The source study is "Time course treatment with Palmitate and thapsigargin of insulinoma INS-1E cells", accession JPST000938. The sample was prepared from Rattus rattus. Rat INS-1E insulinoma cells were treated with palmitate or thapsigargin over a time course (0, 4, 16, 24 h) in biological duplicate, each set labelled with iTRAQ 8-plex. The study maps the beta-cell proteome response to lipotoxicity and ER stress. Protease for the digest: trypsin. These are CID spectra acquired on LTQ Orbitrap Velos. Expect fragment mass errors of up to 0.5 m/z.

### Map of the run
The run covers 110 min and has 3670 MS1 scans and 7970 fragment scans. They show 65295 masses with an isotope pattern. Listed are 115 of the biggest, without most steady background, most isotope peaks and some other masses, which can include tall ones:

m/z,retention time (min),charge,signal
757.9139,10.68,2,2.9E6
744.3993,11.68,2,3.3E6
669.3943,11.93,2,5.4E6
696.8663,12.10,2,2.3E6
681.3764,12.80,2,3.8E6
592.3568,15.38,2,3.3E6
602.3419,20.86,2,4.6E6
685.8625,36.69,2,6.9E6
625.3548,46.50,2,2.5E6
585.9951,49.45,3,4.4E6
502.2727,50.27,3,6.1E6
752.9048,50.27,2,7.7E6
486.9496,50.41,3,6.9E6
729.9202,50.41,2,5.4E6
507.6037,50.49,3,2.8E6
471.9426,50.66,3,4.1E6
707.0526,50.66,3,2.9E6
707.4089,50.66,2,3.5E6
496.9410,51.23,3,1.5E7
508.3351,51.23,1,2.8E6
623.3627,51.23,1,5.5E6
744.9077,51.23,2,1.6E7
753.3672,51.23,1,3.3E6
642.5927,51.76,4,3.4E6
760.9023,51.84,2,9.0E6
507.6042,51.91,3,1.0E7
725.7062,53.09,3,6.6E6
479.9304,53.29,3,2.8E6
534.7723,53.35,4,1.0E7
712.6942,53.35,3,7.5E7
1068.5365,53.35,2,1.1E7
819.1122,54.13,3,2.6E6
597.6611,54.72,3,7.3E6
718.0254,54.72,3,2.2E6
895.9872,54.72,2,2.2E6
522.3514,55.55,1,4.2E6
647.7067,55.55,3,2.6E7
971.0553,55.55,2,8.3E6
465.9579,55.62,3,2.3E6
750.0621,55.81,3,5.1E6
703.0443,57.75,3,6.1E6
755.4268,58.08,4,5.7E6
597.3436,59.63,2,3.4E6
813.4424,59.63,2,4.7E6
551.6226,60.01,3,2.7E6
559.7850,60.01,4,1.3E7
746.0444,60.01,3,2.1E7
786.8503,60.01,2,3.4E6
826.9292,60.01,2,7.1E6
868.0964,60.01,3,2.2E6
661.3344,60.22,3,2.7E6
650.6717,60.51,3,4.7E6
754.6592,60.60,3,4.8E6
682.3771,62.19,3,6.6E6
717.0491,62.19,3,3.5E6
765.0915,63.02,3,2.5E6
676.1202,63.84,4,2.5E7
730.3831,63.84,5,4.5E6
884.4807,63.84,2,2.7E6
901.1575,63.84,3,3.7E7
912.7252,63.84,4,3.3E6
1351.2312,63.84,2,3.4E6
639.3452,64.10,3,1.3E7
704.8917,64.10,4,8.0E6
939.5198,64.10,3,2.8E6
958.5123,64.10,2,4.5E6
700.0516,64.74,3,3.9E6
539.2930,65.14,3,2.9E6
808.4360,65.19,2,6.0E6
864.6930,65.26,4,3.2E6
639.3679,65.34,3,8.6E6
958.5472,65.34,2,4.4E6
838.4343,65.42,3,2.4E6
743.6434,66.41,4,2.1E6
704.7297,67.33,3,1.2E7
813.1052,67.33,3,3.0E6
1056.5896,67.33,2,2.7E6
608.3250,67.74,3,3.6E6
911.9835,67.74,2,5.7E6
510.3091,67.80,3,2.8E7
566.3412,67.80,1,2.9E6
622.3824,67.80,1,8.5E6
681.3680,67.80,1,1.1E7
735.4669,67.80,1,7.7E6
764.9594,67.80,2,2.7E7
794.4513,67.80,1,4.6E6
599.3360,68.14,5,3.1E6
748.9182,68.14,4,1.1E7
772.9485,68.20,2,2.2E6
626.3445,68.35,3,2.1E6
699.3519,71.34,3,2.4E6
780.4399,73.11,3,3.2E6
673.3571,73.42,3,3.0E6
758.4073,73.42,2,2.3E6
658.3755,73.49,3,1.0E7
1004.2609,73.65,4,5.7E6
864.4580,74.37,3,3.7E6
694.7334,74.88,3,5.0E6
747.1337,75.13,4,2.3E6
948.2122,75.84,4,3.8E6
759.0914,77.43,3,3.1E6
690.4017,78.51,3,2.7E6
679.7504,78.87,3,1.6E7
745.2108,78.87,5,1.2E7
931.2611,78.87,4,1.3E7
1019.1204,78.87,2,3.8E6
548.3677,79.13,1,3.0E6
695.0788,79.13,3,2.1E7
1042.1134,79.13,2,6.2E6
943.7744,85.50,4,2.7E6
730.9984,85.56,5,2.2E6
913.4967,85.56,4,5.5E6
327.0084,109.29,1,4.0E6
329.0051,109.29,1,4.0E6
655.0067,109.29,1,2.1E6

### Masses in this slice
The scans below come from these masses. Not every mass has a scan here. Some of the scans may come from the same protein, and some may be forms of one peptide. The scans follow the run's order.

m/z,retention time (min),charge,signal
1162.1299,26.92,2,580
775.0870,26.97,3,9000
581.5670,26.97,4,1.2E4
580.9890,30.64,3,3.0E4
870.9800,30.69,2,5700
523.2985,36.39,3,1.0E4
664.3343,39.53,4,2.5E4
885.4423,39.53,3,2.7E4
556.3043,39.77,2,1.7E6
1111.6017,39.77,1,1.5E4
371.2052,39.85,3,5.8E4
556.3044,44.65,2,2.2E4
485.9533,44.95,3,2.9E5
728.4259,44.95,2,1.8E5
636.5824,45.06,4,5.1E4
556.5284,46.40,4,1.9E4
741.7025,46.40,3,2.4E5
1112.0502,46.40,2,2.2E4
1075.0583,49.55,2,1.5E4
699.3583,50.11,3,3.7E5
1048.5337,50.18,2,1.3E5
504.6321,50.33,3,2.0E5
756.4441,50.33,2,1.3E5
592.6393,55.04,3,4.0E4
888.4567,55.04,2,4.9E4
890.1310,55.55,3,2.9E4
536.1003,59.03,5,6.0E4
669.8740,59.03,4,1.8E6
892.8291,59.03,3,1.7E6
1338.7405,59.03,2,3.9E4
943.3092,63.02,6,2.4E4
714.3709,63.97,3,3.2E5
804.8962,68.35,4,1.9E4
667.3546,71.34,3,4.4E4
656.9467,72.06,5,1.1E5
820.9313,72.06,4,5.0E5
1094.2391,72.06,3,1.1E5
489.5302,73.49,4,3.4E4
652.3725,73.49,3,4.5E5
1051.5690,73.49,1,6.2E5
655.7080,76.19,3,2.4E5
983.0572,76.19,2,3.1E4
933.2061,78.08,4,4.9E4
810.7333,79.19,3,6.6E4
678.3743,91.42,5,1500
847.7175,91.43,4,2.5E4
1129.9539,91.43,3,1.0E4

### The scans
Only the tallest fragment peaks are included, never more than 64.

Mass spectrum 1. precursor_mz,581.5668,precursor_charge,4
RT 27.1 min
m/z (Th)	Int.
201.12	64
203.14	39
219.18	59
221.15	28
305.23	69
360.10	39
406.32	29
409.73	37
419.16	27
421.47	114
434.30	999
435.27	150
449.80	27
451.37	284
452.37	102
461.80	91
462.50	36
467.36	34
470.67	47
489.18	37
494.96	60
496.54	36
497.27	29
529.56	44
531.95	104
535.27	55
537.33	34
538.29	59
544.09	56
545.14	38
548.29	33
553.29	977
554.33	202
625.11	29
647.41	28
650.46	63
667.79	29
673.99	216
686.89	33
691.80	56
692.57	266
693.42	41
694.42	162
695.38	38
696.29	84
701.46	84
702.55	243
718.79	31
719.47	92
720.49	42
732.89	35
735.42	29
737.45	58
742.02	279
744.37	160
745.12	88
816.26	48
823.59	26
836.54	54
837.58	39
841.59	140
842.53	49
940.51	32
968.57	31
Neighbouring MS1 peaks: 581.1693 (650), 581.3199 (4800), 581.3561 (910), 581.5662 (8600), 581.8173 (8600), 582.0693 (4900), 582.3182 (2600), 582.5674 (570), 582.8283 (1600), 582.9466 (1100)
Marked peaks:
mz,ion
451.37,y1 +K(itraq8)
694.42,y3 +DQ
841.59,y4 +M(ox)
421.47,y4++
940.51,y5 +V
744.37,y7++ +DK(itraq8)
434.30,b1 +(itraq8)-E
650.46,b3 +SE
737.45,b4 +S
836.54,b5 +V
692.57,b7++ +DK(itraq8)
742.02,b8++ +V
719.47,b4-H2O
406.32,a1
435.27,b1 isotope
452.37,y1 isotope
695.38,y3 isotope
720.49,b4-H2O isotope
842.53,y4 isotope
Suggested sequence: (itraq8)-ESESVDK(itraq8)VM(ox)DQK(itraq8) [firm, 99%]
Source protein: Heterogeneous nuclear ribonucleoprotein D0 (Hnrnpd, Q9JJ54, Rattus norvegicus)

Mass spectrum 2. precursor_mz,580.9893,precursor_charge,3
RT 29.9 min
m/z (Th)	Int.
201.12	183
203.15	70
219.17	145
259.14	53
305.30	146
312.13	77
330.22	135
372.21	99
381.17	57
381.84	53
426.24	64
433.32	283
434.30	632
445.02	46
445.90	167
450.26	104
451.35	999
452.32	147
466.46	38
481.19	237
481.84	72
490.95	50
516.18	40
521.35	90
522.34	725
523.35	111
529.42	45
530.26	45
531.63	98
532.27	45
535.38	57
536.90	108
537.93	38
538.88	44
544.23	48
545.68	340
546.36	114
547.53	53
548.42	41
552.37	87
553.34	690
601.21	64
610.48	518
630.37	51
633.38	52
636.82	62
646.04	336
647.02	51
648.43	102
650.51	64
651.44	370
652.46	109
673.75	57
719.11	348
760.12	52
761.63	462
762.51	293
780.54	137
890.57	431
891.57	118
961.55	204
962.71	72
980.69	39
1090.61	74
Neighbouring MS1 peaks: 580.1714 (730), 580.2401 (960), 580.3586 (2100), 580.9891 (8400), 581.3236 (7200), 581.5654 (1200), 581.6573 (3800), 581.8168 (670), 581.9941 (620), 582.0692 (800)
Marked peaks:
mz,ion
451.35,y1 +K(itraq8)
522.34,y2 +A
651.44,y3 +E
780.54,y4 +E
426.24,y5++ +A
980.69,y6 +E
490.95,y6++
433.32,b1 +(itraq8)-Q
648.43,b3 +QS
761.63,b4 +L
890.57,b5 +E
445.90,b5++
961.55,b6 +A
481.19,b6++
1090.61,b7 +E
545.68,b7++
610.48,b8++ +E
646.04,b9++ +A
434.30,y1-NH3
633.38,y3-H2O
630.37,b3-H2O
536.90,b7-H2O++
636.82,b9-H2O++
452.32,y1 isotope
523.35,y2 isotope
652.46,y3 isotope
891.57,b5 isotope
962.71,b6 isotope
Suggested sequence: (itraq8)-QQSLEAEEAK(itraq8) [firm, 99%]
Source protein: Drebrin (Dbn1, Q07266, Rattus norvegicus)

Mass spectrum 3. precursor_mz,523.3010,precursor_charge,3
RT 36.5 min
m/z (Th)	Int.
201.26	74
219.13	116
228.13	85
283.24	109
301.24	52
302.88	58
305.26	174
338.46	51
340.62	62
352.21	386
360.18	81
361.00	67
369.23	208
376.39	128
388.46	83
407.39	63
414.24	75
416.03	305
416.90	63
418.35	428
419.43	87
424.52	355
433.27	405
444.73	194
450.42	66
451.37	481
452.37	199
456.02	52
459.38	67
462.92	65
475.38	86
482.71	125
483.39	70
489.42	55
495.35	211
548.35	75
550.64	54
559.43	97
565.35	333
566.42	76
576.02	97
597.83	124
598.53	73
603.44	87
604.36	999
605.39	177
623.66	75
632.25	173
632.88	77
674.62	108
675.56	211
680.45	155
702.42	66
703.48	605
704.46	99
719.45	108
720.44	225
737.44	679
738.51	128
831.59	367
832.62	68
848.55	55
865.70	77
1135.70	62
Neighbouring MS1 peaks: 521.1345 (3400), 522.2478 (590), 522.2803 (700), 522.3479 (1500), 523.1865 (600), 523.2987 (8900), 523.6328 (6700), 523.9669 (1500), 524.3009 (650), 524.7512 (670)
Marked peaks:
mz,ion
451.37,y1 +K(itraq8)
565.35,y2 +N
283.24,y2++
680.45,y3 +D
737.44,y4 +G
369.23,y4++
433.27,y5++ +Q
482.71,y6++ +V
576.02,y8++ +GE
418.35,b1 +(itraq8)-L
475.38,b2 +G
604.36,b3 +E
703.48,b4 +V
352.21,b4++
831.59,b5 +Q
416.03,b5++
444.73,b6++ +G
559.43,b8++ +DN
548.35,y2-NH3
719.45,y4-H2O
720.44,y4-NH3
848.55,y5-NH3
407.39,b5-H2O++
419.43,b1 isotope
452.37,y1 isotope
566.42,y2 isotope
605.39,b3 isotope
704.46,b4 isotope
738.51,y4 isotope
832.62,b5 isotope
Suggested sequence: (itraq8)-LGEVQGDNK(itraq8) [firm, 99%]
Source protein: Coiled-coil domain containing 149 (Ccdc149, A0A8I6ARX4, Rattus norvegicus)

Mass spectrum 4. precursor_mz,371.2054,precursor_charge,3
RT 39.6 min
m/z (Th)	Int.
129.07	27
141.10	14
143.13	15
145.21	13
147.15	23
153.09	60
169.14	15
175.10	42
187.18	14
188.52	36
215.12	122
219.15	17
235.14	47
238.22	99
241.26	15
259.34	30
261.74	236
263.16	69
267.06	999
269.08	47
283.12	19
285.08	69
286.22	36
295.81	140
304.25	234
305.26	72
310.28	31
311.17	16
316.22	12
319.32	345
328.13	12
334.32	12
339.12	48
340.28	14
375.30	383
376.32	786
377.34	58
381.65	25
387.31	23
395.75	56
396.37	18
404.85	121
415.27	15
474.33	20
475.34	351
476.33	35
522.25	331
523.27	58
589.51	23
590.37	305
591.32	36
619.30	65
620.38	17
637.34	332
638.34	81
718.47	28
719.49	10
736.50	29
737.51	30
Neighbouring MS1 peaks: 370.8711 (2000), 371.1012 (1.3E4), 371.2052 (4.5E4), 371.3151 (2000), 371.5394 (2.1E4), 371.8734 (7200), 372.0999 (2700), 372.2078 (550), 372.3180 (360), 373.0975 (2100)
Marked peaks:
mz,ion
175.10,y1 +R
304.25,y2 +E
375.30,y3 +A
522.25,y4 +F
261.74,y4++
637.34,y5 +D
319.32,y5++
736.50,y6 +V
376.32,b1 +(itraq8)-A
475.34,b2 +V
238.22,b2++
590.37,b3 +D
295.81,b3++
737.51,b4 +F
404.85,b5++ +A
619.30,y5-H2O
395.75,b5-H2O++
377.34,b1 isotope
476.33,b2 isotope
523.27,y4 isotope
591.32,b3 isotope
620.38,y5-H2O isotope
638.34,y5 isotope
Suggested sequence: (itraq8)-AVDFAER [firm, 99%]
Source protein: Large ribosomal subunit protein uL2 (Rpl8, P62919, Rattus norvegicus)

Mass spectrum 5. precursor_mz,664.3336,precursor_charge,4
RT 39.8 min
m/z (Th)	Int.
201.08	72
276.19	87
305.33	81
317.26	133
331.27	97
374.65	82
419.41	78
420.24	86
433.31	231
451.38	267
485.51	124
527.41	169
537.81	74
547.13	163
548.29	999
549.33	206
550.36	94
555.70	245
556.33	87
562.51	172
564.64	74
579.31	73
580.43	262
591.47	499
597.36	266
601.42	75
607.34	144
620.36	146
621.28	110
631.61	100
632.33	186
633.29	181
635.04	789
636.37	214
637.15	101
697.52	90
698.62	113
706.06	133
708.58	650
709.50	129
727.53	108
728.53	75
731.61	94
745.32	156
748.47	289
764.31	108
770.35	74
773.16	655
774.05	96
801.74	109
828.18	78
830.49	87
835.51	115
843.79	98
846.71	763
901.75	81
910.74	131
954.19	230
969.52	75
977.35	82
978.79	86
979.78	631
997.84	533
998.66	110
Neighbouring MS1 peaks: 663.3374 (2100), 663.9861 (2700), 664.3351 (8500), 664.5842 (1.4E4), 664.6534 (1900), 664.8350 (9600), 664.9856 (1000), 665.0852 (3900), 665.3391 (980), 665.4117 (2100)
Marked peaks:
mz,ion
276.19,y2 +TR
419.41,y4++ +K(itraq8)E
527.41,y6++ +SE
591.47,y8++ +GA
635.04,y9++ +S
708.58,y10++ +F
773.16,y11++ +E
846.71,y12++ +M(ox)
564.64,y12+++
910.74,y13++ +Q
954.19,y14++ +S
997.84,y15++ +S
433.31,b1 +(itraq8)-Q
548.29,b2 +D
748.47,b4 +IS
835.51,b5 +S
801.74,b12++
549.33,b2 isotope
Suggested sequence: (itraq8)-QDISSQM(ox)EFSGASEK(itraq8)ETR [firm, 99%]
Source protein: Outer dynein arm-docking complex subunit 4 (Odad4, A6HJ41, Rattus norvegicus)

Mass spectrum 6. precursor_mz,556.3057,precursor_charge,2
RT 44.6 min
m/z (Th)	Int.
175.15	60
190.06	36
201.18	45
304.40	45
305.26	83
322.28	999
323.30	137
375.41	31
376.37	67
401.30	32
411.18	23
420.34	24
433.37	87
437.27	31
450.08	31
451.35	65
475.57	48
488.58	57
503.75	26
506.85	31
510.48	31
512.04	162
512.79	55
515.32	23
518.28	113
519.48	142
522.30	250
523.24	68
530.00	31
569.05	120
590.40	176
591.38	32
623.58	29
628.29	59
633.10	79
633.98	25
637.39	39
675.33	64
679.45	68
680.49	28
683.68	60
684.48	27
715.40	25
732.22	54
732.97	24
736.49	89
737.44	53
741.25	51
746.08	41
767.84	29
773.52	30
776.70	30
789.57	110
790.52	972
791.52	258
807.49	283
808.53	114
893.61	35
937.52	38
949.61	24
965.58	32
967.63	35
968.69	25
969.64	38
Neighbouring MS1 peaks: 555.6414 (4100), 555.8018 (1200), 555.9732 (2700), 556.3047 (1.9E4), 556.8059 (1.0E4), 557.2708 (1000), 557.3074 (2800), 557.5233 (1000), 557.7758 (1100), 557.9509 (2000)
The same neutral mass as scan 4, at another charge, but 5 min later. The peaks in common include scan 4's b1, b3, y1, y4, y5 and y6.
Marked peaks:
mz,ion
175.15,y1 +R
522.30,y4 +FAE
637.39,y5 +D
736.49,y6 +V
376.37,b1 +(itraq8)-A
590.40,b3 +VD
808.53,b5 +FA
937.52,b6 +E
790.52,b5-H2O
523.24,y4 isotope
591.38,b3 isotope
791.52,b5-H2O isotope
Suggested sequence: (itraq8)-AVDFAER [firm, 99%]
Source protein: Large ribosomal subunit protein uL2 (Rpl8, P62919, Rattus norvegicus)

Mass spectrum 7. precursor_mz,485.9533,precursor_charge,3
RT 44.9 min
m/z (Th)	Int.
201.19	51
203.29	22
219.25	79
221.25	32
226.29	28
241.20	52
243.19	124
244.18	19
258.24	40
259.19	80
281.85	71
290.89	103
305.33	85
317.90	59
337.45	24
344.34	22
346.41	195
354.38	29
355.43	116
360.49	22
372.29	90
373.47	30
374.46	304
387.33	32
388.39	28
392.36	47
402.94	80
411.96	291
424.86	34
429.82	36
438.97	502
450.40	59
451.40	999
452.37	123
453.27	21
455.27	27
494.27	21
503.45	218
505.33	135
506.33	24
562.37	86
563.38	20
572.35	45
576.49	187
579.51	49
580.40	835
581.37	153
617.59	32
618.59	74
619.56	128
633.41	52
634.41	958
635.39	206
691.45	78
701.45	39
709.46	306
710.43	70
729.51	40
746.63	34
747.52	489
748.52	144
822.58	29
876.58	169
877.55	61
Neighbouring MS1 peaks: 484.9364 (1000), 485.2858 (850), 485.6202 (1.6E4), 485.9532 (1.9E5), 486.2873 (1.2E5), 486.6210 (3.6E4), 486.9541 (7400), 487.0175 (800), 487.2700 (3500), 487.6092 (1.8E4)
Marked peaks:
mz,ion
451.40,y1 +K(itraq8)
580.40,y2 +E
290.89,y2++
709.46,y3 +E
355.43,y3++
822.58,y4 +I
411.96,y4++
392.36,b1 +(itraq8)-S
505.33,b2 +L
634.41,b3 +E
747.52,b4 +I
374.46,b4++
876.58,b5 +E
438.97,b5++
503.45,b6++ +E
562.37,y2-H2O
691.45,y3-H2O
402.94,y4-H2O++
729.51,b4-H2O
452.37,y1 isotope
506.33,b2 isotope
581.37,y2 isotope
635.39,b3 isotope
710.43,y3 isotope
748.52,b4 isotope
877.55,b5 isotope
Suggested sequence: (itraq8)-SLEIEEK(itraq8) [good, 90%]
Source protein: Serine/threonine-protein phosphatase 2A 55 kDa regulatory subunit B gamma isoform (Ppp2r2c, P97888, Rattus norvegicus) (or a close relative)

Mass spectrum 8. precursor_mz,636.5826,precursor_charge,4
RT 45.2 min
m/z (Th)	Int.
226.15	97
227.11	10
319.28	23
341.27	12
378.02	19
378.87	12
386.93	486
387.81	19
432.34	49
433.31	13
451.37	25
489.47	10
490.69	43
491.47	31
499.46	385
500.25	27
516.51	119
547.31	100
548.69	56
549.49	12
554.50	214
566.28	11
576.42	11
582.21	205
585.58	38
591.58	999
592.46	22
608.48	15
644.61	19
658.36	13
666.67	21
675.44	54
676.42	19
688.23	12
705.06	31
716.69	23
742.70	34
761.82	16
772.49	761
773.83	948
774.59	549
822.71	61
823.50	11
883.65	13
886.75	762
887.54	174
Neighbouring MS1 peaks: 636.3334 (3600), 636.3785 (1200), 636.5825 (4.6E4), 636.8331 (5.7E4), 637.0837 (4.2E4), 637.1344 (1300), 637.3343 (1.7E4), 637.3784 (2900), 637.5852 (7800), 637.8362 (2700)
Marked peaks:
mz,ion
319.28,y3 +GSR
432.34,y4 +L
547.31,y5 +D
675.44,y6 +Q
772.49,y7 +P
386.93,y7++
499.46,y9++ +PQ
585.58,y11++ +GD
716.69,b10++
773.83,b11++ +D
516.51,b11+++
822.71,b12++ +P
886.75,b13++ +Q
591.58,b13+++
676.42,y6 isotope
Suggested sequence: (itraq8)-RREEEALVSGDPQPQDLGSR [firm, 99%]
Source protein: Chromobox 4 (Cbx4, A0A8I6ACN6, Rattus norvegicus)

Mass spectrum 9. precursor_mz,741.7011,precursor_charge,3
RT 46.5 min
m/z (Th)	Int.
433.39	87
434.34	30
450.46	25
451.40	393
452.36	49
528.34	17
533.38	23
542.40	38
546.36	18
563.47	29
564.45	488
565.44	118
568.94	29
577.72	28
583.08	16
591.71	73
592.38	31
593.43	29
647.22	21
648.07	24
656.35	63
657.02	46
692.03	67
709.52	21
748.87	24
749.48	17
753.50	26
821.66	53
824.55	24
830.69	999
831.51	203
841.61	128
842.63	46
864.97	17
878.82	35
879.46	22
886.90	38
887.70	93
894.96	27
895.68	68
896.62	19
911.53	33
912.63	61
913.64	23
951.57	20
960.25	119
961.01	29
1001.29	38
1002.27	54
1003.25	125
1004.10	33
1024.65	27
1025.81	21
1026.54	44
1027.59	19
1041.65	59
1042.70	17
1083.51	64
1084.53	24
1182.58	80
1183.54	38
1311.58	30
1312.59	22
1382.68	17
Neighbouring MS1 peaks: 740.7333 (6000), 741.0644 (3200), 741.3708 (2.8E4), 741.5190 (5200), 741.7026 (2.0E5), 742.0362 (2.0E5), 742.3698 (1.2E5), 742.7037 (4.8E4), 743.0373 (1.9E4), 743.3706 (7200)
Marked peaks:
mz,ion
451.40,y1 +K(itraq8)
564.45,y2 +I
841.61,y4 +NY
912.63,y5 +A
1041.65,y6 +E
657.02,y9++ +DGV
433.39,b1 +(itraq8)-Q
753.50,b3 +C(cam)C(cam)
911.53,b5 +GT
1026.54,b6 +D
1083.51,b7 +G
542.40,b7++
1182.58,b8 +V
1311.58,b9 +E
656.35,b9++
1382.68,b10 +A
692.03,b10++
748.87,b11++ +N
830.69,b12++ +Y
709.52,y3-H2O
824.55,y4-NH3
1024.65,y6-NH3
452.36,y1 isotope
565.44,y2 isotope
842.63,y4 isotope
913.64,y5 isotope
1025.81,y6-NH3 isotope
1027.59,b6 isotope
1042.70,y6 isotope
1084.53,b7 isotope
1183.54,b8 isotope
1312.59,b9 isotope
Suggested sequence: (itraq8)-QC(cam)C(cam)GTDGVEANYIK(itraq8) [firm, 99%]
Source protein: Splicing factor 3B subunit 1 (Sf3b1, G3V7T6, Rattus norvegicus)

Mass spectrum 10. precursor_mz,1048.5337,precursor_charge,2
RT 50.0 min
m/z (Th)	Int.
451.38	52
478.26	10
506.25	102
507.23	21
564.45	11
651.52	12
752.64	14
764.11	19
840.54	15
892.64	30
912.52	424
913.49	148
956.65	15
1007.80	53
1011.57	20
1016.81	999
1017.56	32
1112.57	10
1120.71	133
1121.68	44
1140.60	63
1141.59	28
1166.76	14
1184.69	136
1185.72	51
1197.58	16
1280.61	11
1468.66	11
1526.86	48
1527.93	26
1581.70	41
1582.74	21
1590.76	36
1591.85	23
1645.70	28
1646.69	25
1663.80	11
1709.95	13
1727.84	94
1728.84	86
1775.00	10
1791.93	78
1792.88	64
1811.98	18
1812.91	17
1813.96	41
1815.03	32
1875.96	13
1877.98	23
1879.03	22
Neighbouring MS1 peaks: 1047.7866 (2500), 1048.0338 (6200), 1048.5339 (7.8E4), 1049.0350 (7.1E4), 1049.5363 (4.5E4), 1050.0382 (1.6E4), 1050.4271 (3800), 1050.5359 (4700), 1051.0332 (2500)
Marked peaks:
mz,ion
451.38,y1 +K(itraq8)
564.45,y2 +L
651.52,y3 +S
956.65,y6 +GM(ox)T
1184.69,y8 +VE
1590.76,y12
506.25,b4
912.52,b8
1011.57,b9 +V
1140.60,b10 +E
1197.58,b11 +G
1645.70,b15
507.23,b4 isotope
913.49,b8 isotope
1141.59,b10 isotope
1185.72,y8 isotope
1591.85,y12 isotope
1646.69,b15 isotope
Suggested sequence: (ac)-SYGRPPPDVEGM(ox)TSLK(itraq8) [firm, 99%]
Source protein: Serine/arginine-rich splicing factor 2 (Srsf2, Q6PDU1, Rattus norvegicus)

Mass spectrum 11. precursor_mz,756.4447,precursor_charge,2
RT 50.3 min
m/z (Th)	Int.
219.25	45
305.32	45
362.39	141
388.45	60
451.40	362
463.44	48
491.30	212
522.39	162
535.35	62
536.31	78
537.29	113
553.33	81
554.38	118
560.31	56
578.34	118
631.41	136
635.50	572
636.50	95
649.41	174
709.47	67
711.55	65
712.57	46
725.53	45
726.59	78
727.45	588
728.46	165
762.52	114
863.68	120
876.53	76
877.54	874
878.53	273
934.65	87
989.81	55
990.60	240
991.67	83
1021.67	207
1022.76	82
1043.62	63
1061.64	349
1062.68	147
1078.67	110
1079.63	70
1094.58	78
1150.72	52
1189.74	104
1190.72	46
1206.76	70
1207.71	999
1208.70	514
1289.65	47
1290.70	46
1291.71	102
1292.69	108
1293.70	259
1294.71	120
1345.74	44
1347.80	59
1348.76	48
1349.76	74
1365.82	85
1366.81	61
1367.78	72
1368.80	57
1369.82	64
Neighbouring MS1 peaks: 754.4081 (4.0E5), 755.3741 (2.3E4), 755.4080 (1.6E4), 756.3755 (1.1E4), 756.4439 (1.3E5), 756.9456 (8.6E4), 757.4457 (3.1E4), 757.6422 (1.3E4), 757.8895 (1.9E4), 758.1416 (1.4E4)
Marked peaks:
mz,ion
451.40,y1 +K(itraq8)
522.39,y2 +A
635.50,y3 +L
863.68,y5 +LD
934.65,y6 +A
1021.67,y7 +S
1150.72,y8 +E
362.39,b1 +(itraq8)-G
491.30,b2 +E
578.34,b3 +S
649.41,b4 +A
762.52,b5 +L
877.54,b6 +D
990.60,b7 +L
1061.64,b8 +A
560.31,b3-H2O
631.41,b4-H2O
1043.62,b8-H2O
463.44,a2
636.50,y3 isotope
878.53,b6 isotope
991.67,b7 isotope
1022.76,y7 isotope
1062.68,b8 isotope
Suggested sequence: (itraq8)-GESALDLAK(itraq8) [firm, 99%]
Source protein: Palmitoyltransferase ZDHHC17 (Zdhhc17, E9PTT0, Rattus norvegicus)

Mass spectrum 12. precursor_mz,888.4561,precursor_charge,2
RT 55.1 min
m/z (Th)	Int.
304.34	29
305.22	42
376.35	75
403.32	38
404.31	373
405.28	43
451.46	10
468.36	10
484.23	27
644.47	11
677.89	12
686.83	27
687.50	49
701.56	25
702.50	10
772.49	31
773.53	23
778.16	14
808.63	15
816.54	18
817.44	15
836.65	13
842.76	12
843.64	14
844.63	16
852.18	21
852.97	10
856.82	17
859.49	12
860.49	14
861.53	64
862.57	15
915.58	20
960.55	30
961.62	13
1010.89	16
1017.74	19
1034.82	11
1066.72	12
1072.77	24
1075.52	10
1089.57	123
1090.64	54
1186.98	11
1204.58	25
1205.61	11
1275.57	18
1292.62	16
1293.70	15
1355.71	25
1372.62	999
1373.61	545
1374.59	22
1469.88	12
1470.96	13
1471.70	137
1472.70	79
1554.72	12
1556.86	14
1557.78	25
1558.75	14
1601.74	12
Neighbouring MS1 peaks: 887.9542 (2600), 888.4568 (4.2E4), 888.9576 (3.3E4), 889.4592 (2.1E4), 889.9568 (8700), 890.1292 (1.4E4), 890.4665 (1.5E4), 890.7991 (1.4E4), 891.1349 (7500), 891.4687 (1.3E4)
Marked peaks:
mz,ion
484.23,y4
701.56,y6 +GC(cam)
861.53,y7 +C(cam)
960.55,y8 +V
1089.57,y9 +E
1204.58,y10 +D
1372.62,y12 +PA
686.83,y12++
404.31,b1 +(itraq8)-V
687.50,b4 +PAD
1355.71,y12-NH3
376.35,a1
405.28,b1 isotope
702.50,y6 isotope
862.57,y7 isotope
961.62,y8 isotope
1090.64,y9 isotope
1205.61,y10 isotope
1373.61,y12 isotope
Suggested sequence: (itraq8)-VPADEVC(cam)GC(cam)PLVR [firm, 99%]
Source protein: CXXC-type zinc finger protein 1 (Cxxc1, F7EKZ5, Rattus norvegicus)

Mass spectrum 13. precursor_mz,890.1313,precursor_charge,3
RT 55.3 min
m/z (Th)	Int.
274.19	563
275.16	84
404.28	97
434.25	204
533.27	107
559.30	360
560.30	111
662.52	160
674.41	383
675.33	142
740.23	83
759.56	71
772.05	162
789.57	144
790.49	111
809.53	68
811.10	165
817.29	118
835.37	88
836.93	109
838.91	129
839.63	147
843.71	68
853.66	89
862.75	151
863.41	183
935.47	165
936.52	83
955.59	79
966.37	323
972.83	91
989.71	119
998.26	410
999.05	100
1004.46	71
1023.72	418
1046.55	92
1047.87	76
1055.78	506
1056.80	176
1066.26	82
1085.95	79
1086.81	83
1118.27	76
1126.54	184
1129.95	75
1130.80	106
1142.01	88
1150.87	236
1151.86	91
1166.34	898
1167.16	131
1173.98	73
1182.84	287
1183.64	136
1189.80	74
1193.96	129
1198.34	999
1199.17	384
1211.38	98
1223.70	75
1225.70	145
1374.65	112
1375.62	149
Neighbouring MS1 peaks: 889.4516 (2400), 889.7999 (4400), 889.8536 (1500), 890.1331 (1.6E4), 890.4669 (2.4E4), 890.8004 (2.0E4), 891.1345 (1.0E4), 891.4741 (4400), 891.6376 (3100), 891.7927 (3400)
Marked peaks:
mz,ion
274.19,y2 +VR
559.30,y5 +GLD
674.41,y6 +D
1126.54,y10
853.66,y12++ +FK(itraq8)
1004.46,y15++ +M(ox)GP
1118.27,y17++ +VE
434.25,b1 +(itraq8)-E
533.27,b2 +V
809.53,b4 +EM(ox)
772.05,b8++
998.26,b12++
1055.78,b13++ +D
1198.34,b16++ +GLD
1046.55,b13-H2O++
935.47,a6
560.30,y5 isotope
675.33,y6 isotope
Suggested sequence: (itraq8)-EVEM(ox)GPFK(itraq8)HTVDDGLDVR [firm, 99%]
Source protein: Cullin-associated NEDD8-dissociated protein 2 (Cand2, Q9R0L4, Rattus norvegicus)

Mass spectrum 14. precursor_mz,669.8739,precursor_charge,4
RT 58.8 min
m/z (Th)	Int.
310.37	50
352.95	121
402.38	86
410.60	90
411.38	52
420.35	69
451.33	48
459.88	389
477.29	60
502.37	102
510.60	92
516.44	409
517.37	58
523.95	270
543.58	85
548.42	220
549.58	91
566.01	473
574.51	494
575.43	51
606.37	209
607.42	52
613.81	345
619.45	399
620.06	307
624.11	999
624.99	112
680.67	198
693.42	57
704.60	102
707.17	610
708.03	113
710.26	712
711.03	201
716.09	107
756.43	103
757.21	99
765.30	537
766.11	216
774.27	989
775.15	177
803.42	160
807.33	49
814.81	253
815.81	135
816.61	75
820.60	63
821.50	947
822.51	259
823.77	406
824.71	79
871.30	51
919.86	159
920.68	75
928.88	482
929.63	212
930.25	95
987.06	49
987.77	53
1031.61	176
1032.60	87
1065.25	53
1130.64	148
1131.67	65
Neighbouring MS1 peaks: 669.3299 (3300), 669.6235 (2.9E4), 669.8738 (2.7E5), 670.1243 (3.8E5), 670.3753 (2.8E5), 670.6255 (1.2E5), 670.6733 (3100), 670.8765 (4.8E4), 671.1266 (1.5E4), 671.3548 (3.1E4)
Marked peaks:
mz,ion
451.33,y1 +K(itraq8)
548.42,y2 +P
704.60,y3 +R
352.95,y3++
410.60,y4++ +D
523.95,y6++ +NI
574.51,y7++ +T
624.11,y8++ +V
710.26,y10++ +TA
774.27,y11++ +Q
823.77,y12++ +V
928.88,y14++ +PL
619.45,y14+++
420.35,b1 +(itraq8)-N(deam)
477.29,b2 +G
606.37,b3 +E
693.42,b4 +S
821.50,b5 +Q
1031.61,b7 +PL
1130.64,b8 +V
680.67,b10++ +QT
716.09,b11++ +A
929.63,b15++
987.06,b16++ +D
1065.25,b17++ +R
871.30,y13-H2O++
803.42,b5-H2O
707.17,b11-H2O++
756.43,b12-H2O++
516.44,y11+++ or b7++
549.58,y2 isotope
607.42,b3 isotope
822.51,b5 isotope
1032.60,b7 isotope
1131.67,b8 isotope
Suggested sequence: (itraq8)-N(deam)GESQPLVQTAVTNIDRPK(itraq8) [firm, 98%]
Source protein: Fibronectin (Fn1, P04937, Rattus norvegicus)

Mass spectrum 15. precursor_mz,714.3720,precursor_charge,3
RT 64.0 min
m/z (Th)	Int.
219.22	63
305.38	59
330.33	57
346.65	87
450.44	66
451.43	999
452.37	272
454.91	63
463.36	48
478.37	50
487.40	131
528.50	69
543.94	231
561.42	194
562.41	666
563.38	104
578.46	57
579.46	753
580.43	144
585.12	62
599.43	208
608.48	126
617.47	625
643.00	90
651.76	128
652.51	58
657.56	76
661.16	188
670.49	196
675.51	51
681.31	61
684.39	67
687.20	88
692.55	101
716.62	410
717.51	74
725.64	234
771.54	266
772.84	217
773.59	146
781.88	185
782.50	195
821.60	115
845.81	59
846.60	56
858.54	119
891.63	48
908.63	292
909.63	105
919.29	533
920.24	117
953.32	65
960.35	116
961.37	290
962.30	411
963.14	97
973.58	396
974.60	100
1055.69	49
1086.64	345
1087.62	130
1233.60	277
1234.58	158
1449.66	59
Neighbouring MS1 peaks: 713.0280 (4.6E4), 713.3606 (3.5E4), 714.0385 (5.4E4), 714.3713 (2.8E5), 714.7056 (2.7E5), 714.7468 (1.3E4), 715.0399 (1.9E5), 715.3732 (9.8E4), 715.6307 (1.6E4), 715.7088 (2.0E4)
Marked peaks:
mz,ion
451.43,y1 +K(itraq8)
579.46,y2 +Q
692.55,y3 +L
821.60,y4 +E
908.63,y5 +S
454.91,y5++
1055.69,y6 +M(ox)
528.50,y6++
585.12,y7++ +L
599.43,b2 +(itraq8)-FM(ox)
670.49,b3 +A
771.54,b4 +T
858.54,b5 +S
973.58,b6 +D
487.40,b6++
1086.64,b7 +L
543.94,b7++
1233.60,b8 +M(ox)
617.47,b8++
661.16,b9++ +S
1449.66,b10 +E
725.64,b10++
781.88,b11++ +L
561.42,y2-H2O
562.41,y2-NH3
675.51,y3-NH3
891.63,y5-NH3
478.37,b6-H2O++
608.48,b8-H2O++
716.62,b10-H2O++
563.38,y2-NH3 isotope
580.43,y2 isotope
909.63,y5 isotope
974.60,b6 isotope
1087.62,b7 isotope
1234.58,b8 isotope
Suggested sequence: (itraq8)-FM(ox)ATSDLM(ox)SELQK(itraq8) [firm, 99%]
Source protein: Cullin-associated NEDD8-dissociated protein 2 (Cand2, Q9R0L4, Rattus norvegicus)

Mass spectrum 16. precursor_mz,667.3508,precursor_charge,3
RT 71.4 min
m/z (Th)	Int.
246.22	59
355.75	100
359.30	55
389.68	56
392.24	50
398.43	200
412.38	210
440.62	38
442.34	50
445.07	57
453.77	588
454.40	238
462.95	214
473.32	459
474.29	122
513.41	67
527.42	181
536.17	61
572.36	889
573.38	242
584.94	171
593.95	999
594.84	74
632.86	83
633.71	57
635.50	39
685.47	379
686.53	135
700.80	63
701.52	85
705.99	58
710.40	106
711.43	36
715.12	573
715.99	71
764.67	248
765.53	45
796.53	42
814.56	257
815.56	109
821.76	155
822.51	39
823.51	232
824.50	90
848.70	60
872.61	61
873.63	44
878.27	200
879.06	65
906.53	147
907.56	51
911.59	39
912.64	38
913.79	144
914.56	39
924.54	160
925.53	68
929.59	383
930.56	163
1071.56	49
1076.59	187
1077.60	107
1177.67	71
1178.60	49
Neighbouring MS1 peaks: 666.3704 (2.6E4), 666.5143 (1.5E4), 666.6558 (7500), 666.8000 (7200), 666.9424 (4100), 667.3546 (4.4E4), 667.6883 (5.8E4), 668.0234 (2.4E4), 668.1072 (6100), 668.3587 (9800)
Marked peaks:
mz,ion
246.22,y2 +AR
359.30,y3 +I
473.32,y4 +N
572.36,y5 +V
685.47,y6 +I
814.56,y7 +E
929.59,y8 +D
1076.59,y9 +F
1177.67,y10 +T
442.34,b1 +(itraq8)-H
710.40,b4 +N(-nh3)GN
355.75,b4++
823.51,b5 +I
412.38,b5++
924.54,b6 +T
462.95,b6++
1071.56,b7 +F
593.95,b8++ +D
715.12,b10++ +EI
764.67,b11++ +V
821.76,b12++ +N
878.27,b13++ +I
913.79,b14++ +A
796.53,y7-H2O
906.53,b6-H2O
527.42,b7-H2O++
584.94,b8-H2O++
705.99,b10-H2O++
474.29,y4 isotope
573.38,y5 isotope
686.53,y6 isotope
711.43,b4 isotope
815.56,y7 isotope
824.50,b5 isotope
925.53,b6 isotope
930.56,y8 isotope
1077.60,y9 isotope
1178.60,y10 isotope
Suggested sequence: (itraq8)-HN(-nh3)GNITFDEIVNIAR [speculative, 35%]; else (itraq8)-HNGN(-nh3)ITFDEIVNIAR [speculative, 35%]
Source protein: Large ribosomal subunit protein uL11 (Rpl12, P23358, Rattus norvegicus), if the peptide is right

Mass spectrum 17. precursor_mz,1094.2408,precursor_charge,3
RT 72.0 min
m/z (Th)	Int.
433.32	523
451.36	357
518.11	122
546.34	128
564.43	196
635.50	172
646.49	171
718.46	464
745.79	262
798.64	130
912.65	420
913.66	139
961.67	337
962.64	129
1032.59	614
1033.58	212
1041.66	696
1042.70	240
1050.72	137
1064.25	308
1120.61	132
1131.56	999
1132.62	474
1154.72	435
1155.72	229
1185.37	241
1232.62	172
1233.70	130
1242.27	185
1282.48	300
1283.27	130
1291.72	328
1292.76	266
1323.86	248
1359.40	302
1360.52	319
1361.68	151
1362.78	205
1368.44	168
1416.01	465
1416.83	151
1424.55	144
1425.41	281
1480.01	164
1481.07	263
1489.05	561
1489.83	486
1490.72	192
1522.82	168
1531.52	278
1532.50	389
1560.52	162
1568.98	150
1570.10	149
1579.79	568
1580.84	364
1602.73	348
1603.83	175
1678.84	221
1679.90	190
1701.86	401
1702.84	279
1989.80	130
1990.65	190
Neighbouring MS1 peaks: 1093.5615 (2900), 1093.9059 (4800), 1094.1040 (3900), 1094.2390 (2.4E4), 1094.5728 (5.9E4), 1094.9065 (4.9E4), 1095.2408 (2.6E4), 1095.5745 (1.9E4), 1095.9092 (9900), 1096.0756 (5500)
Marked peaks:
mz,ion
451.36,y1 +K(itraq8)
564.43,y2 +L
635.50,y3 +A
798.64,y4 +Y
912.65,y5 +N
1041.66,y6 +E
1154.72,y7 +L
1291.72,y8 +H
646.49,y8++
1362.78,y9 +A
1522.82,y10 +C(cam)
1579.79,y11 +G
1678.84,y12 +V
1282.48,y20++
1368.44,y22++ +GD
433.32,b1 +(itraq8)-Q
546.34,b2 +L
718.46,b4 +GD
1032.59,b7 +NEA
1131.56,b8 +V
1232.62,b9 +T
1602.73,b12 +QEI
1701.86,b13 +V
1064.25,b17++
1120.61,b18++ +L
1185.37,b19++ +E
1242.27,b20++ +N
1323.86,b21++ +Y
1359.40,b22++ +A
1416.01,b23++ +L
913.66,y5 isotope
1033.58,b7 isotope
1042.70,y6 isotope
1132.62,b8 isotope
1155.72,y7 isotope
1233.70,b9 isotope
1292.76,y8 isotope
1580.84,y11 isotope
1603.83,b12 isotope
1679.90,y12 isotope
1702.84,b13 isotope
Suggested sequence: (itraq8)-QLGDNEAVTQEIVGC(cam)AHLENYALK(itraq8) [firm, 99%]
Source protein: Vacuolar protein sorting-associated protein VTA1 homolog (Vta1, A6JP73, Rattus norvegicus)

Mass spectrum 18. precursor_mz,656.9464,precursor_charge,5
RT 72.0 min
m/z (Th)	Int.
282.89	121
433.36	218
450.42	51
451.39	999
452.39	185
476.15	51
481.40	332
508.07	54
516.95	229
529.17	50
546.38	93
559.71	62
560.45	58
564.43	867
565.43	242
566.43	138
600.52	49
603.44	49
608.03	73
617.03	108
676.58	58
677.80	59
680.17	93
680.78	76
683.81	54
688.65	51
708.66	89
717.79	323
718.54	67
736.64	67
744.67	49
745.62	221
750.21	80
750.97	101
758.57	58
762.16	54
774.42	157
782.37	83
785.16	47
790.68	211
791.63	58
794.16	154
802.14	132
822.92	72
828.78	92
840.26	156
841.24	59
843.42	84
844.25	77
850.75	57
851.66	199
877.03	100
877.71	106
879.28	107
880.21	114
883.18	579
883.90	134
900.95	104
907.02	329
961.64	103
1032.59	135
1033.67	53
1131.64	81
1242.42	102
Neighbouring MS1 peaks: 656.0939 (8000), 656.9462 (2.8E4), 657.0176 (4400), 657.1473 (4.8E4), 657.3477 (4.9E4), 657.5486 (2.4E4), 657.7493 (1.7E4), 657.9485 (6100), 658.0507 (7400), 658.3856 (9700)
The same neutral mass as scan 17, at another charge and at about the same time. Recurring here: scan 17's b1, b2, b7, b8, b20++, y1 and y2.
Marked peaks:
mz,ion
451.39,y1 +K(itraq8)
564.43,y2 +L
282.89,y2++
762.16,y10++
790.68,y11++ +G
840.26,y12++ +V
717.79,y16+++
774.42,y18+++ +AV
433.36,b1 +(itraq8)-Q
546.38,b2 +L
603.44,b3 +G
961.64,b6 +DNE
481.40,b6++
1032.59,b7 +A
516.95,b7++
1131.64,b8 +V
617.03,b9++ +T
745.62,b11++ +QE
802.14,b12++ +I
851.66,b13++ +V
880.21,b14++ +G
1242.42,b20++
452.39,y1 isotope
565.43,y2 isotope
1033.67,b7 isotope
Suggested sequence: (itraq8)-QLGDNEAVTQEIVGC(cam)AHLENYALK(itraq8) [firm, 99%]
Source protein: Vacuolar protein sorting-associated protein VTA1 homolog (Vta1, A6JP73, Rattus norvegicus)

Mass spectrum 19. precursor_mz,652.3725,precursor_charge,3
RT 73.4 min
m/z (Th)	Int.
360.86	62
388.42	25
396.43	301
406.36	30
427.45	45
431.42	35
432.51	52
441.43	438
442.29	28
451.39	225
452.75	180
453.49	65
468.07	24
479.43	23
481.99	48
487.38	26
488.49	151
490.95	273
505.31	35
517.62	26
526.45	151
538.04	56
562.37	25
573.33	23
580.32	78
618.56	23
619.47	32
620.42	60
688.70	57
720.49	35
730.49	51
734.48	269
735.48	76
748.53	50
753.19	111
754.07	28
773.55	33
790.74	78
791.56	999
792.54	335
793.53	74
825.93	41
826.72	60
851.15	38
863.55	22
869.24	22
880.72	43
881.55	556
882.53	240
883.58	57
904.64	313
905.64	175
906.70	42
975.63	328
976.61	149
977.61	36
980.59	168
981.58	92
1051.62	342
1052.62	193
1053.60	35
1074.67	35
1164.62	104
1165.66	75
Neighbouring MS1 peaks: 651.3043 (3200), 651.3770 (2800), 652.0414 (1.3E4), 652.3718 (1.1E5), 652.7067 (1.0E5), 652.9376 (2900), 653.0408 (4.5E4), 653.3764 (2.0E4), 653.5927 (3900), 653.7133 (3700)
Marked peaks:
mz,ion
451.39,y1 +K(itraq8)
580.32,y2 +E
720.49,y4 +T(-h2o)G
791.56,y5 +A
396.43,y5++
904.64,y6 +L
452.75,y6++
975.63,y7 +A
488.49,y7++
1074.67,y8 +V
538.04,y8++
406.36,b1 +(itraq8)-T
505.31,b2 +V
734.48,b4 +DN
881.55,b5 +F
441.43,b5++
980.59,b6 +V
490.95,b6++
1051.62,b7 +A
526.45,b7++
1164.62,b8 +L
753.19,b12++
562.37,y2-H2O
619.47,y3-H2O
773.55,y5-H2O
487.38,b2-H2O
863.55,b5-H2O
735.48,b4 isotope
792.54,y5 isotope
882.53,b5 isotope
905.64,y6 isotope
976.61,y7 isotope
981.58,b6 isotope
1052.62,b7 isotope
1165.66,b8 isotope
Suggested sequence: (itraq8)-TVDNFVALAT(-h2o)GEK(itraq8) [good, 85%]
Source protein: Peptidyl-prolyl cis-trans isomerase B (Ppib, P24368, Rattus norvegicus)

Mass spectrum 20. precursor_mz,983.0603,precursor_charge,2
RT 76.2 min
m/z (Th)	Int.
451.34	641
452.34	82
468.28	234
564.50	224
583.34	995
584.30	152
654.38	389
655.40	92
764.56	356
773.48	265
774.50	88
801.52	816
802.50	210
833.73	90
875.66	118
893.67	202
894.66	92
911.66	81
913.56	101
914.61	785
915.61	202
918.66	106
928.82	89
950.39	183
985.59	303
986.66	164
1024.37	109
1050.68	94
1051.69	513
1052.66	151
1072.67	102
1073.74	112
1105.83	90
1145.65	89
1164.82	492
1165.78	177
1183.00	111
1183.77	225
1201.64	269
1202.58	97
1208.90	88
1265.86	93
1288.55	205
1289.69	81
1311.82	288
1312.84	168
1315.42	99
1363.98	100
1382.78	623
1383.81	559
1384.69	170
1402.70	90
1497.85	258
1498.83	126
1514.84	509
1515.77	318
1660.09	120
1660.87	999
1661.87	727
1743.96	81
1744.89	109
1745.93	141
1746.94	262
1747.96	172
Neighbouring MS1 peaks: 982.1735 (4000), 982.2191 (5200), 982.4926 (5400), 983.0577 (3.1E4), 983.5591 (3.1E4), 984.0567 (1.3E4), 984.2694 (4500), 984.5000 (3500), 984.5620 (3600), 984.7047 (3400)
Marked peaks:
mz,ion
451.34,y1 +K(itraq8)
564.50,y2 +I
764.56,y4 +SL
893.67,y5 +E
1051.69,y7 +AS
1164.82,y8 +L
1311.82,y9 +F
1382.78,y10 +A
1497.85,y11 +D
468.28,b1 +(itraq8)-Y
583.34,b2 +D
654.38,b3 +A
801.52,b4 +F
914.61,b5 +L
985.59,b6 +A
1072.67,b7 +S
1201.64,b8 +E
1288.55,b9 +S
1514.84,b11 +LI
875.66,y5-H2O
773.48,a4
452.34,y1 isotope
584.30,b2 isotope
655.40,b3 isotope
802.50,b4 isotope
894.66,y5 isotope
915.61,b5 isotope
986.66,b6 isotope
1052.66,y7 isotope
1165.78,y8 isotope
1202.58,b8 isotope
1289.69,b9 isotope
1312.84,y9 isotope
1383.81,y10 isotope
1498.83,y11 isotope
1515.77,b11 isotope
Suggested sequence: (itraq8)-YDAFLASESLIK(itraq8) [firm, 99%]
Source protein: Large ribosomal subunit protein uL1 (Rpl10a, P62907, Rattus norvegicus)

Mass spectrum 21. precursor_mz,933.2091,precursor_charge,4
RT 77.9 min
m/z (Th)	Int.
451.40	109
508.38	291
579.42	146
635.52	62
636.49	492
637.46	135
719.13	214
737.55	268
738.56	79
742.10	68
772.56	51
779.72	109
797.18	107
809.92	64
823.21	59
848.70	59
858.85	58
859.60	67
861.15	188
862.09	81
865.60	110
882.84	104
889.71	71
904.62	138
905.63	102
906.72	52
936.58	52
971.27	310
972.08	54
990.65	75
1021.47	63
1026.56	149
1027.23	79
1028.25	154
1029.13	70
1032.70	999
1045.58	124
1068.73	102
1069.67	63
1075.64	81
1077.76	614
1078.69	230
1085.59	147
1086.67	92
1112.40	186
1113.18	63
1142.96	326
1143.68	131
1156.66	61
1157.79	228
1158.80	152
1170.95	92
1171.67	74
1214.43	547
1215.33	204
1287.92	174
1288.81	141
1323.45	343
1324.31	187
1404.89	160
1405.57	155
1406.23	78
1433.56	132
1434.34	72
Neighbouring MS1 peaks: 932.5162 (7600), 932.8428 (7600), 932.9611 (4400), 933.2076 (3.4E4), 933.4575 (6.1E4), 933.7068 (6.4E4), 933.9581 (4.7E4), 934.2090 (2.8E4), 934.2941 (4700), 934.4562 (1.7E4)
Marked peaks:
mz,ion
451.40,y1 +K(itraq8)
508.38,y2 +G
579.42,y3 +A
636.49,y4 +G
737.55,y5 +T
865.60,y6 +Q
1085.59,y8 +YG
1156.66,y9 +A
1143.68,y18++
861.15,b12++
889.71,b13++ +G
971.27,b14++ +Y
1028.25,b15++ +N
1077.76,b16++ +V
1157.79,b17++ +C(cam)
1214.43,b18++ +I
1287.92,b19++ +F
1323.45,b20++ +A
1404.89,b21++ +Y
904.62,y7-H2O
1433.56,b22++ or y23-NH3++
637.46,y4 isotope
738.56,y5 isotope
905.63,y7-H2O isotope
1086.67,y8 isotope
Suggested sequence: (itraq8)-DIGEEM(ox)LQHAFEGYNVC(cam)IFAYGQTGAGK(itraq8) [firm, 99%]
Source protein: Kinesin-like protein KIF1A (Kif1a, F1M4A4, Rattus norvegicus)

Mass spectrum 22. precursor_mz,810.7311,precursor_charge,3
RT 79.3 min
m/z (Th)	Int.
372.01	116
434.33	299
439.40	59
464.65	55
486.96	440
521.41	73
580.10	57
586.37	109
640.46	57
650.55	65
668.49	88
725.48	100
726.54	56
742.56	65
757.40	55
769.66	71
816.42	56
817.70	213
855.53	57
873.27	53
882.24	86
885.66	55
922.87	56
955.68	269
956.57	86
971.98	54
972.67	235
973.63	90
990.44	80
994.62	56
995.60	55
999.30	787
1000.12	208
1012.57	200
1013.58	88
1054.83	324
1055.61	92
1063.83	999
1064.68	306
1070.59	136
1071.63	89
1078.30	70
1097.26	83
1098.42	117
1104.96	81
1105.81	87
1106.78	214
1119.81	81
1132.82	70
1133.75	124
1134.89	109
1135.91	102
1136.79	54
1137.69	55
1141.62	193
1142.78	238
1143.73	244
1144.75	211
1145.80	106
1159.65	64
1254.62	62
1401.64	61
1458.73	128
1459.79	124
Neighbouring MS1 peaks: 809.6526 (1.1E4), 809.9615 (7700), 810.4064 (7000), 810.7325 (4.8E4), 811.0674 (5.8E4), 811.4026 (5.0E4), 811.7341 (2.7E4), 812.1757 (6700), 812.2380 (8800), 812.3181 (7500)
Marked peaks:
mz,ion
439.40,y3 +YTR
586.37,y4 +F
742.56,y5 +R
372.01,y5++
972.67,y7 +TE
486.96,y7++
580.10,y9++ +AD
817.70,y13++
882.24,y14++ +E
955.68,y15++ +F
999.30,y16++ +S
434.33,b1 +(itraq8)-E
521.41,b2 +S
668.49,b3 +F
1012.57,b6 +ESQ
1159.65,b7 +F
1458.73,b10 +LAD
922.87,b13++ +TER
1078.30,b15++ +FY
725.48,y5-NH3
1070.59,y8-NH3
650.55,b3-H2O
994.62,b6-H2O
1119.81,b16-H2O++
640.46,a3
1141.62,b7-H2O or y9-NH3
726.54,y5-NH3 isotope
973.63,y7 isotope
1013.58,b6 isotope
1071.63,y8-NH3 isotope
1459.79,b10 isotope
Suggested sequence: (itraq8)-ESFESQFLADTERFYTR [firm, 99%]
Source protein: Cullin-1 (Cul1, B1WBY1, Rattus norvegicus)

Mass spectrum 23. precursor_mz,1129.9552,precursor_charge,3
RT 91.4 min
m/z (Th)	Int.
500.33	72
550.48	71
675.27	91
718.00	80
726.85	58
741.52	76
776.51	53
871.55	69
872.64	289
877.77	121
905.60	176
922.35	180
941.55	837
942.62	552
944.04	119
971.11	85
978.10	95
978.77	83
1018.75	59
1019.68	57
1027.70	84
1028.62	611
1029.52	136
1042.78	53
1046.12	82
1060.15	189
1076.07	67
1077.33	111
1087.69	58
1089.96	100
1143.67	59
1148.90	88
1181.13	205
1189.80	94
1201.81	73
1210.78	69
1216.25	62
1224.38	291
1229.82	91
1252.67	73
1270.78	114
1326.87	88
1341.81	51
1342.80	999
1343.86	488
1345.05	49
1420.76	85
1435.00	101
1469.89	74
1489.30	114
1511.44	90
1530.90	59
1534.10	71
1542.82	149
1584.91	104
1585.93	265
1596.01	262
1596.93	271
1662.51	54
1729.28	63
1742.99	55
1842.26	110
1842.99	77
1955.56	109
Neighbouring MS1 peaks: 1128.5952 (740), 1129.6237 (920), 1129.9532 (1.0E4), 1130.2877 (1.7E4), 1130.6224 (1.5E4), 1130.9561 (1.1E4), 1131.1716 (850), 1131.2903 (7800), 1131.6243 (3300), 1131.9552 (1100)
Marked peaks:
mz,ion
550.48,y2 +VK(itraq8)
941.55,y5 +PM(ox)M(ox)
1028.62,y6 +S
1270.78,y8 +EL
872.64,b6
1229.82,b10
1342.80,b11 +L
1596.01,b14 +PGV
1742.99,b15 +F
1842.26,b16 +V
978.10,b17++ +L
1181.13,b20++ +YEL
1224.38,b21++ +S
1252.67,y8-H2O
741.52,b5-H2O
1027.70,b8-NH3
1201.81,a10
942.62,y5 isotope
1029.52,y6 isotope
1343.86,b11 isotope
1596.93,b14 isotope
Suggested sequence: (itraq8)-VANGLLGDQGLPGVFVLYELSPM(ox)M(ox)VK(itraq8) [good, 90%]
Source protein: Endoplasmic reticulum-Golgi intermediate compartment protein (Ergic3, D3ZU83, Rattus norvegicus)

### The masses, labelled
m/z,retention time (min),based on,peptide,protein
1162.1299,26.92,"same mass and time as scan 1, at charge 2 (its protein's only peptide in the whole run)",(itraq8)-ESESVDK(itraq8)VM(ox)DQK(itraq8),Hnrnpd (rests on one peptide)
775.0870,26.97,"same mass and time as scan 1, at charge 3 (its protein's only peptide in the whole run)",(itraq8)-ESESVDK(itraq8)VM(ox)DQK(itraq8),Hnrnpd (rests on one peptide)
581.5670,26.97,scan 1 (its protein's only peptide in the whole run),(itraq8)-ESESVDK(itraq8)VM(ox)DQK(itraq8),Hnrnpd (rests on one peptide)
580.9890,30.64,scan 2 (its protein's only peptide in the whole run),(itraq8)-QQSLEAEEAK(itraq8),Dbn1 (rests on one peptide)
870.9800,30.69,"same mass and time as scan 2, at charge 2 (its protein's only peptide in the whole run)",(itraq8)-QQSLEAEEAK(itraq8),Dbn1 (rests on one peptide)
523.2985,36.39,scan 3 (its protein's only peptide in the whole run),(itraq8)-LGEVQGDNK(itraq8),Ccdc149 (rests on one peptide)
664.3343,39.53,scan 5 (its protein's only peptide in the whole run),(itraq8)-QDISSQM(ox)EFSGASEK(itraq8)ETR,Odad4 (rests on one peptide)
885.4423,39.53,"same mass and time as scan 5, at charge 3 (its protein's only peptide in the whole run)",(itraq8)-QDISSQM(ox)EFSGASEK(itraq8)ETR,Odad4 (rests on one peptide)
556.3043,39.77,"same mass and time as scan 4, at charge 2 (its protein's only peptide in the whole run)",(itraq8)-AVDFAER,Rpl8 (rests on one peptide)
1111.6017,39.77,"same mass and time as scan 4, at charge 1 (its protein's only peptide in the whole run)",(itraq8)-AVDFAER,Rpl8 (rests on one peptide)
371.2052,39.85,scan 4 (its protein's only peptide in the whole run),(itraq8)-AVDFAER,Rpl8 (rests on one peptide)
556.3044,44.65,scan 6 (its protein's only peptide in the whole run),(itraq8)-AVDFAER,Rpl8 (rests on one peptide)
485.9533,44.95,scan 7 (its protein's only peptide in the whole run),(itraq8)-SLEIEEK(itraq8),Ppp2r2c (or a close relative) (rests on one peptide)
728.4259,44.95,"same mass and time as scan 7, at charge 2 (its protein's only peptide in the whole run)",(itraq8)-SLEIEEK(itraq8),Ppp2r2c (or a close relative) (rests on one peptide)
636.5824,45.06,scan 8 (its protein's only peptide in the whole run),(itraq8)-RREEEALVSGDPQPQDLGSR,Cbx4 (rests on one peptide)
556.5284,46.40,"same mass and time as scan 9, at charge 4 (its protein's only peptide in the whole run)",(itraq8)-QC(cam)C(cam)GTDGVEANYIK(itraq8),Sf3b1 (rests on one peptide)
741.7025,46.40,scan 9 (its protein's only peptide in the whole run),(itraq8)-QC(cam)C(cam)GTDGVEANYIK(itraq8),Sf3b1 (rests on one peptide)
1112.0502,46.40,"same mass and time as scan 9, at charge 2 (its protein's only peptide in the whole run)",(itraq8)-QC(cam)C(cam)GTDGVEANYIK(itraq8),Sf3b1 (rests on one peptide)
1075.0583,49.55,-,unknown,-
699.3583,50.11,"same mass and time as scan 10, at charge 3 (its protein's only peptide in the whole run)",(ac)-SYGRPPPDVEGM(ox)TSLK(itraq8),Srsf2 (rests on one peptide)
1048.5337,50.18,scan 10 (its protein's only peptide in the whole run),(ac)-SYGRPPPDVEGM(ox)TSLK(itraq8),Srsf2 (rests on one peptide)
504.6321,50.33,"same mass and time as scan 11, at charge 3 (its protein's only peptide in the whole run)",(itraq8)-GESALDLAK(itraq8),Zdhhc17 (rests on one peptide)
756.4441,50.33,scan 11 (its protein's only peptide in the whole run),(itraq8)-GESALDLAK(itraq8),Zdhhc17 (rests on one peptide)
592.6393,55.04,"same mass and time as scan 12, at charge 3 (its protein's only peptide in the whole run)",(itraq8)-VPADEVC(cam)GC(cam)PLVR,Cxxc1 (rests on one peptide)
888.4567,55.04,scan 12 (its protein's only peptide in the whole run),(itraq8)-VPADEVC(cam)GC(cam)PLVR,Cxxc1 (rests on one peptide)
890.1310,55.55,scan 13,(itraq8)-EVEM(ox)GPFK(itraq8)HTVDDGLDVR,Cand2
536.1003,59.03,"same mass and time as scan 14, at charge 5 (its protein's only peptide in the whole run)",(itraq8)-N(deam)GESQPLVQTAVTNIDRPK(itraq8),Fn1 (rests on one peptide)
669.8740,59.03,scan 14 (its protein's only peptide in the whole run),(itraq8)-N(deam)GESQPLVQTAVTNIDRPK(itraq8),Fn1 (rests on one peptide)
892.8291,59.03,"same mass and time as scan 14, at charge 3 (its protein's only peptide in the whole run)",(itraq8)-N(deam)GESQPLVQTAVTNIDRPK(itraq8),Fn1 (rests on one peptide)
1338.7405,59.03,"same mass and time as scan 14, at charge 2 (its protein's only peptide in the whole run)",(itraq8)-N(deam)GESQPLVQTAVTNIDRPK(itraq8),Fn1 (rests on one peptide)
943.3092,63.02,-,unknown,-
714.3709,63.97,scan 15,(itraq8)-FM(ox)ATSDLM(ox)SELQK(itraq8),Cand2
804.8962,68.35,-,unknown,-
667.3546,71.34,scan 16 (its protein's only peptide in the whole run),(itraq8)-HN(-nh3)GNITFDEIVNIAR (only a guess),"Rpl12, if the peptide is right (rests on one peptide)"
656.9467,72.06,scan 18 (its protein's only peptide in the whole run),(itraq8)-QLGDNEAVTQEIVGC(cam)AHLENYALK(itraq8),Vta1 (rests on one peptide)
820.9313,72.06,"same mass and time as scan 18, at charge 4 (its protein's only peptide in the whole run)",(itraq8)-QLGDNEAVTQEIVGC(cam)AHLENYALK(itraq8),Vta1 (rests on one peptide)
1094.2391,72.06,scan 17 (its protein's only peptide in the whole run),(itraq8)-QLGDNEAVTQEIVGC(cam)AHLENYALK(itraq8),Vta1 (rests on one peptide)
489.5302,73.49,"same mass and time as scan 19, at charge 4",(itraq8)-TVDNFVALAT(-h2o)GEK(itraq8),Ppib
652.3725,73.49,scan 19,(itraq8)-TVDNFVALAT(-h2o)GEK(itraq8),Ppib
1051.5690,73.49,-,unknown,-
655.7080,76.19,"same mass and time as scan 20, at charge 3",(itraq8)-YDAFLASESLIK(itraq8),Rpl10a
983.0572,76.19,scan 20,(itraq8)-YDAFLASESLIK(itraq8),Rpl10a
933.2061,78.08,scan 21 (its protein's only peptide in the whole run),(itraq8)-DIGEEM(ox)LQHAFEGYNVC(cam)IFAYGQTGAGK(itraq8),Kif1a (rests on one peptide)
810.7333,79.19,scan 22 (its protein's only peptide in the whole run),(itraq8)-ESFESQFLADTERFYTR,Cul1 (rests on one peptide)
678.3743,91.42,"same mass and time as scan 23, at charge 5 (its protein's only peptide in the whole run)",(itraq8)-VANGLLGDQGLPGVFVLYELSPM(ox)M(ox)VK(itraq8),Ergic3 (rests on one peptide)
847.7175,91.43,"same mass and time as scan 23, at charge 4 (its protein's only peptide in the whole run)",(itraq8)-VANGLLGDQGLPGVFVLYELSPM(ox)M(ox)VK(itraq8),Ergic3 (rests on one peptide)
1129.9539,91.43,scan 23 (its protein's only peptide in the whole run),(itraq8)-VANGLLGDQGLPGVFVLYELSPM(ox)M(ox)VK(itraq8),Ergic3 (rests on one peptide)

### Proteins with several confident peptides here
- Scans 13 and 15: 2 peptides of Cullin-associated NEDD8-dissociated protein 2 (Cand2, Q9R0L4, Rattus norvegicus). These scans cover residues 62-74 and 1107-1124 of its 1273 residues.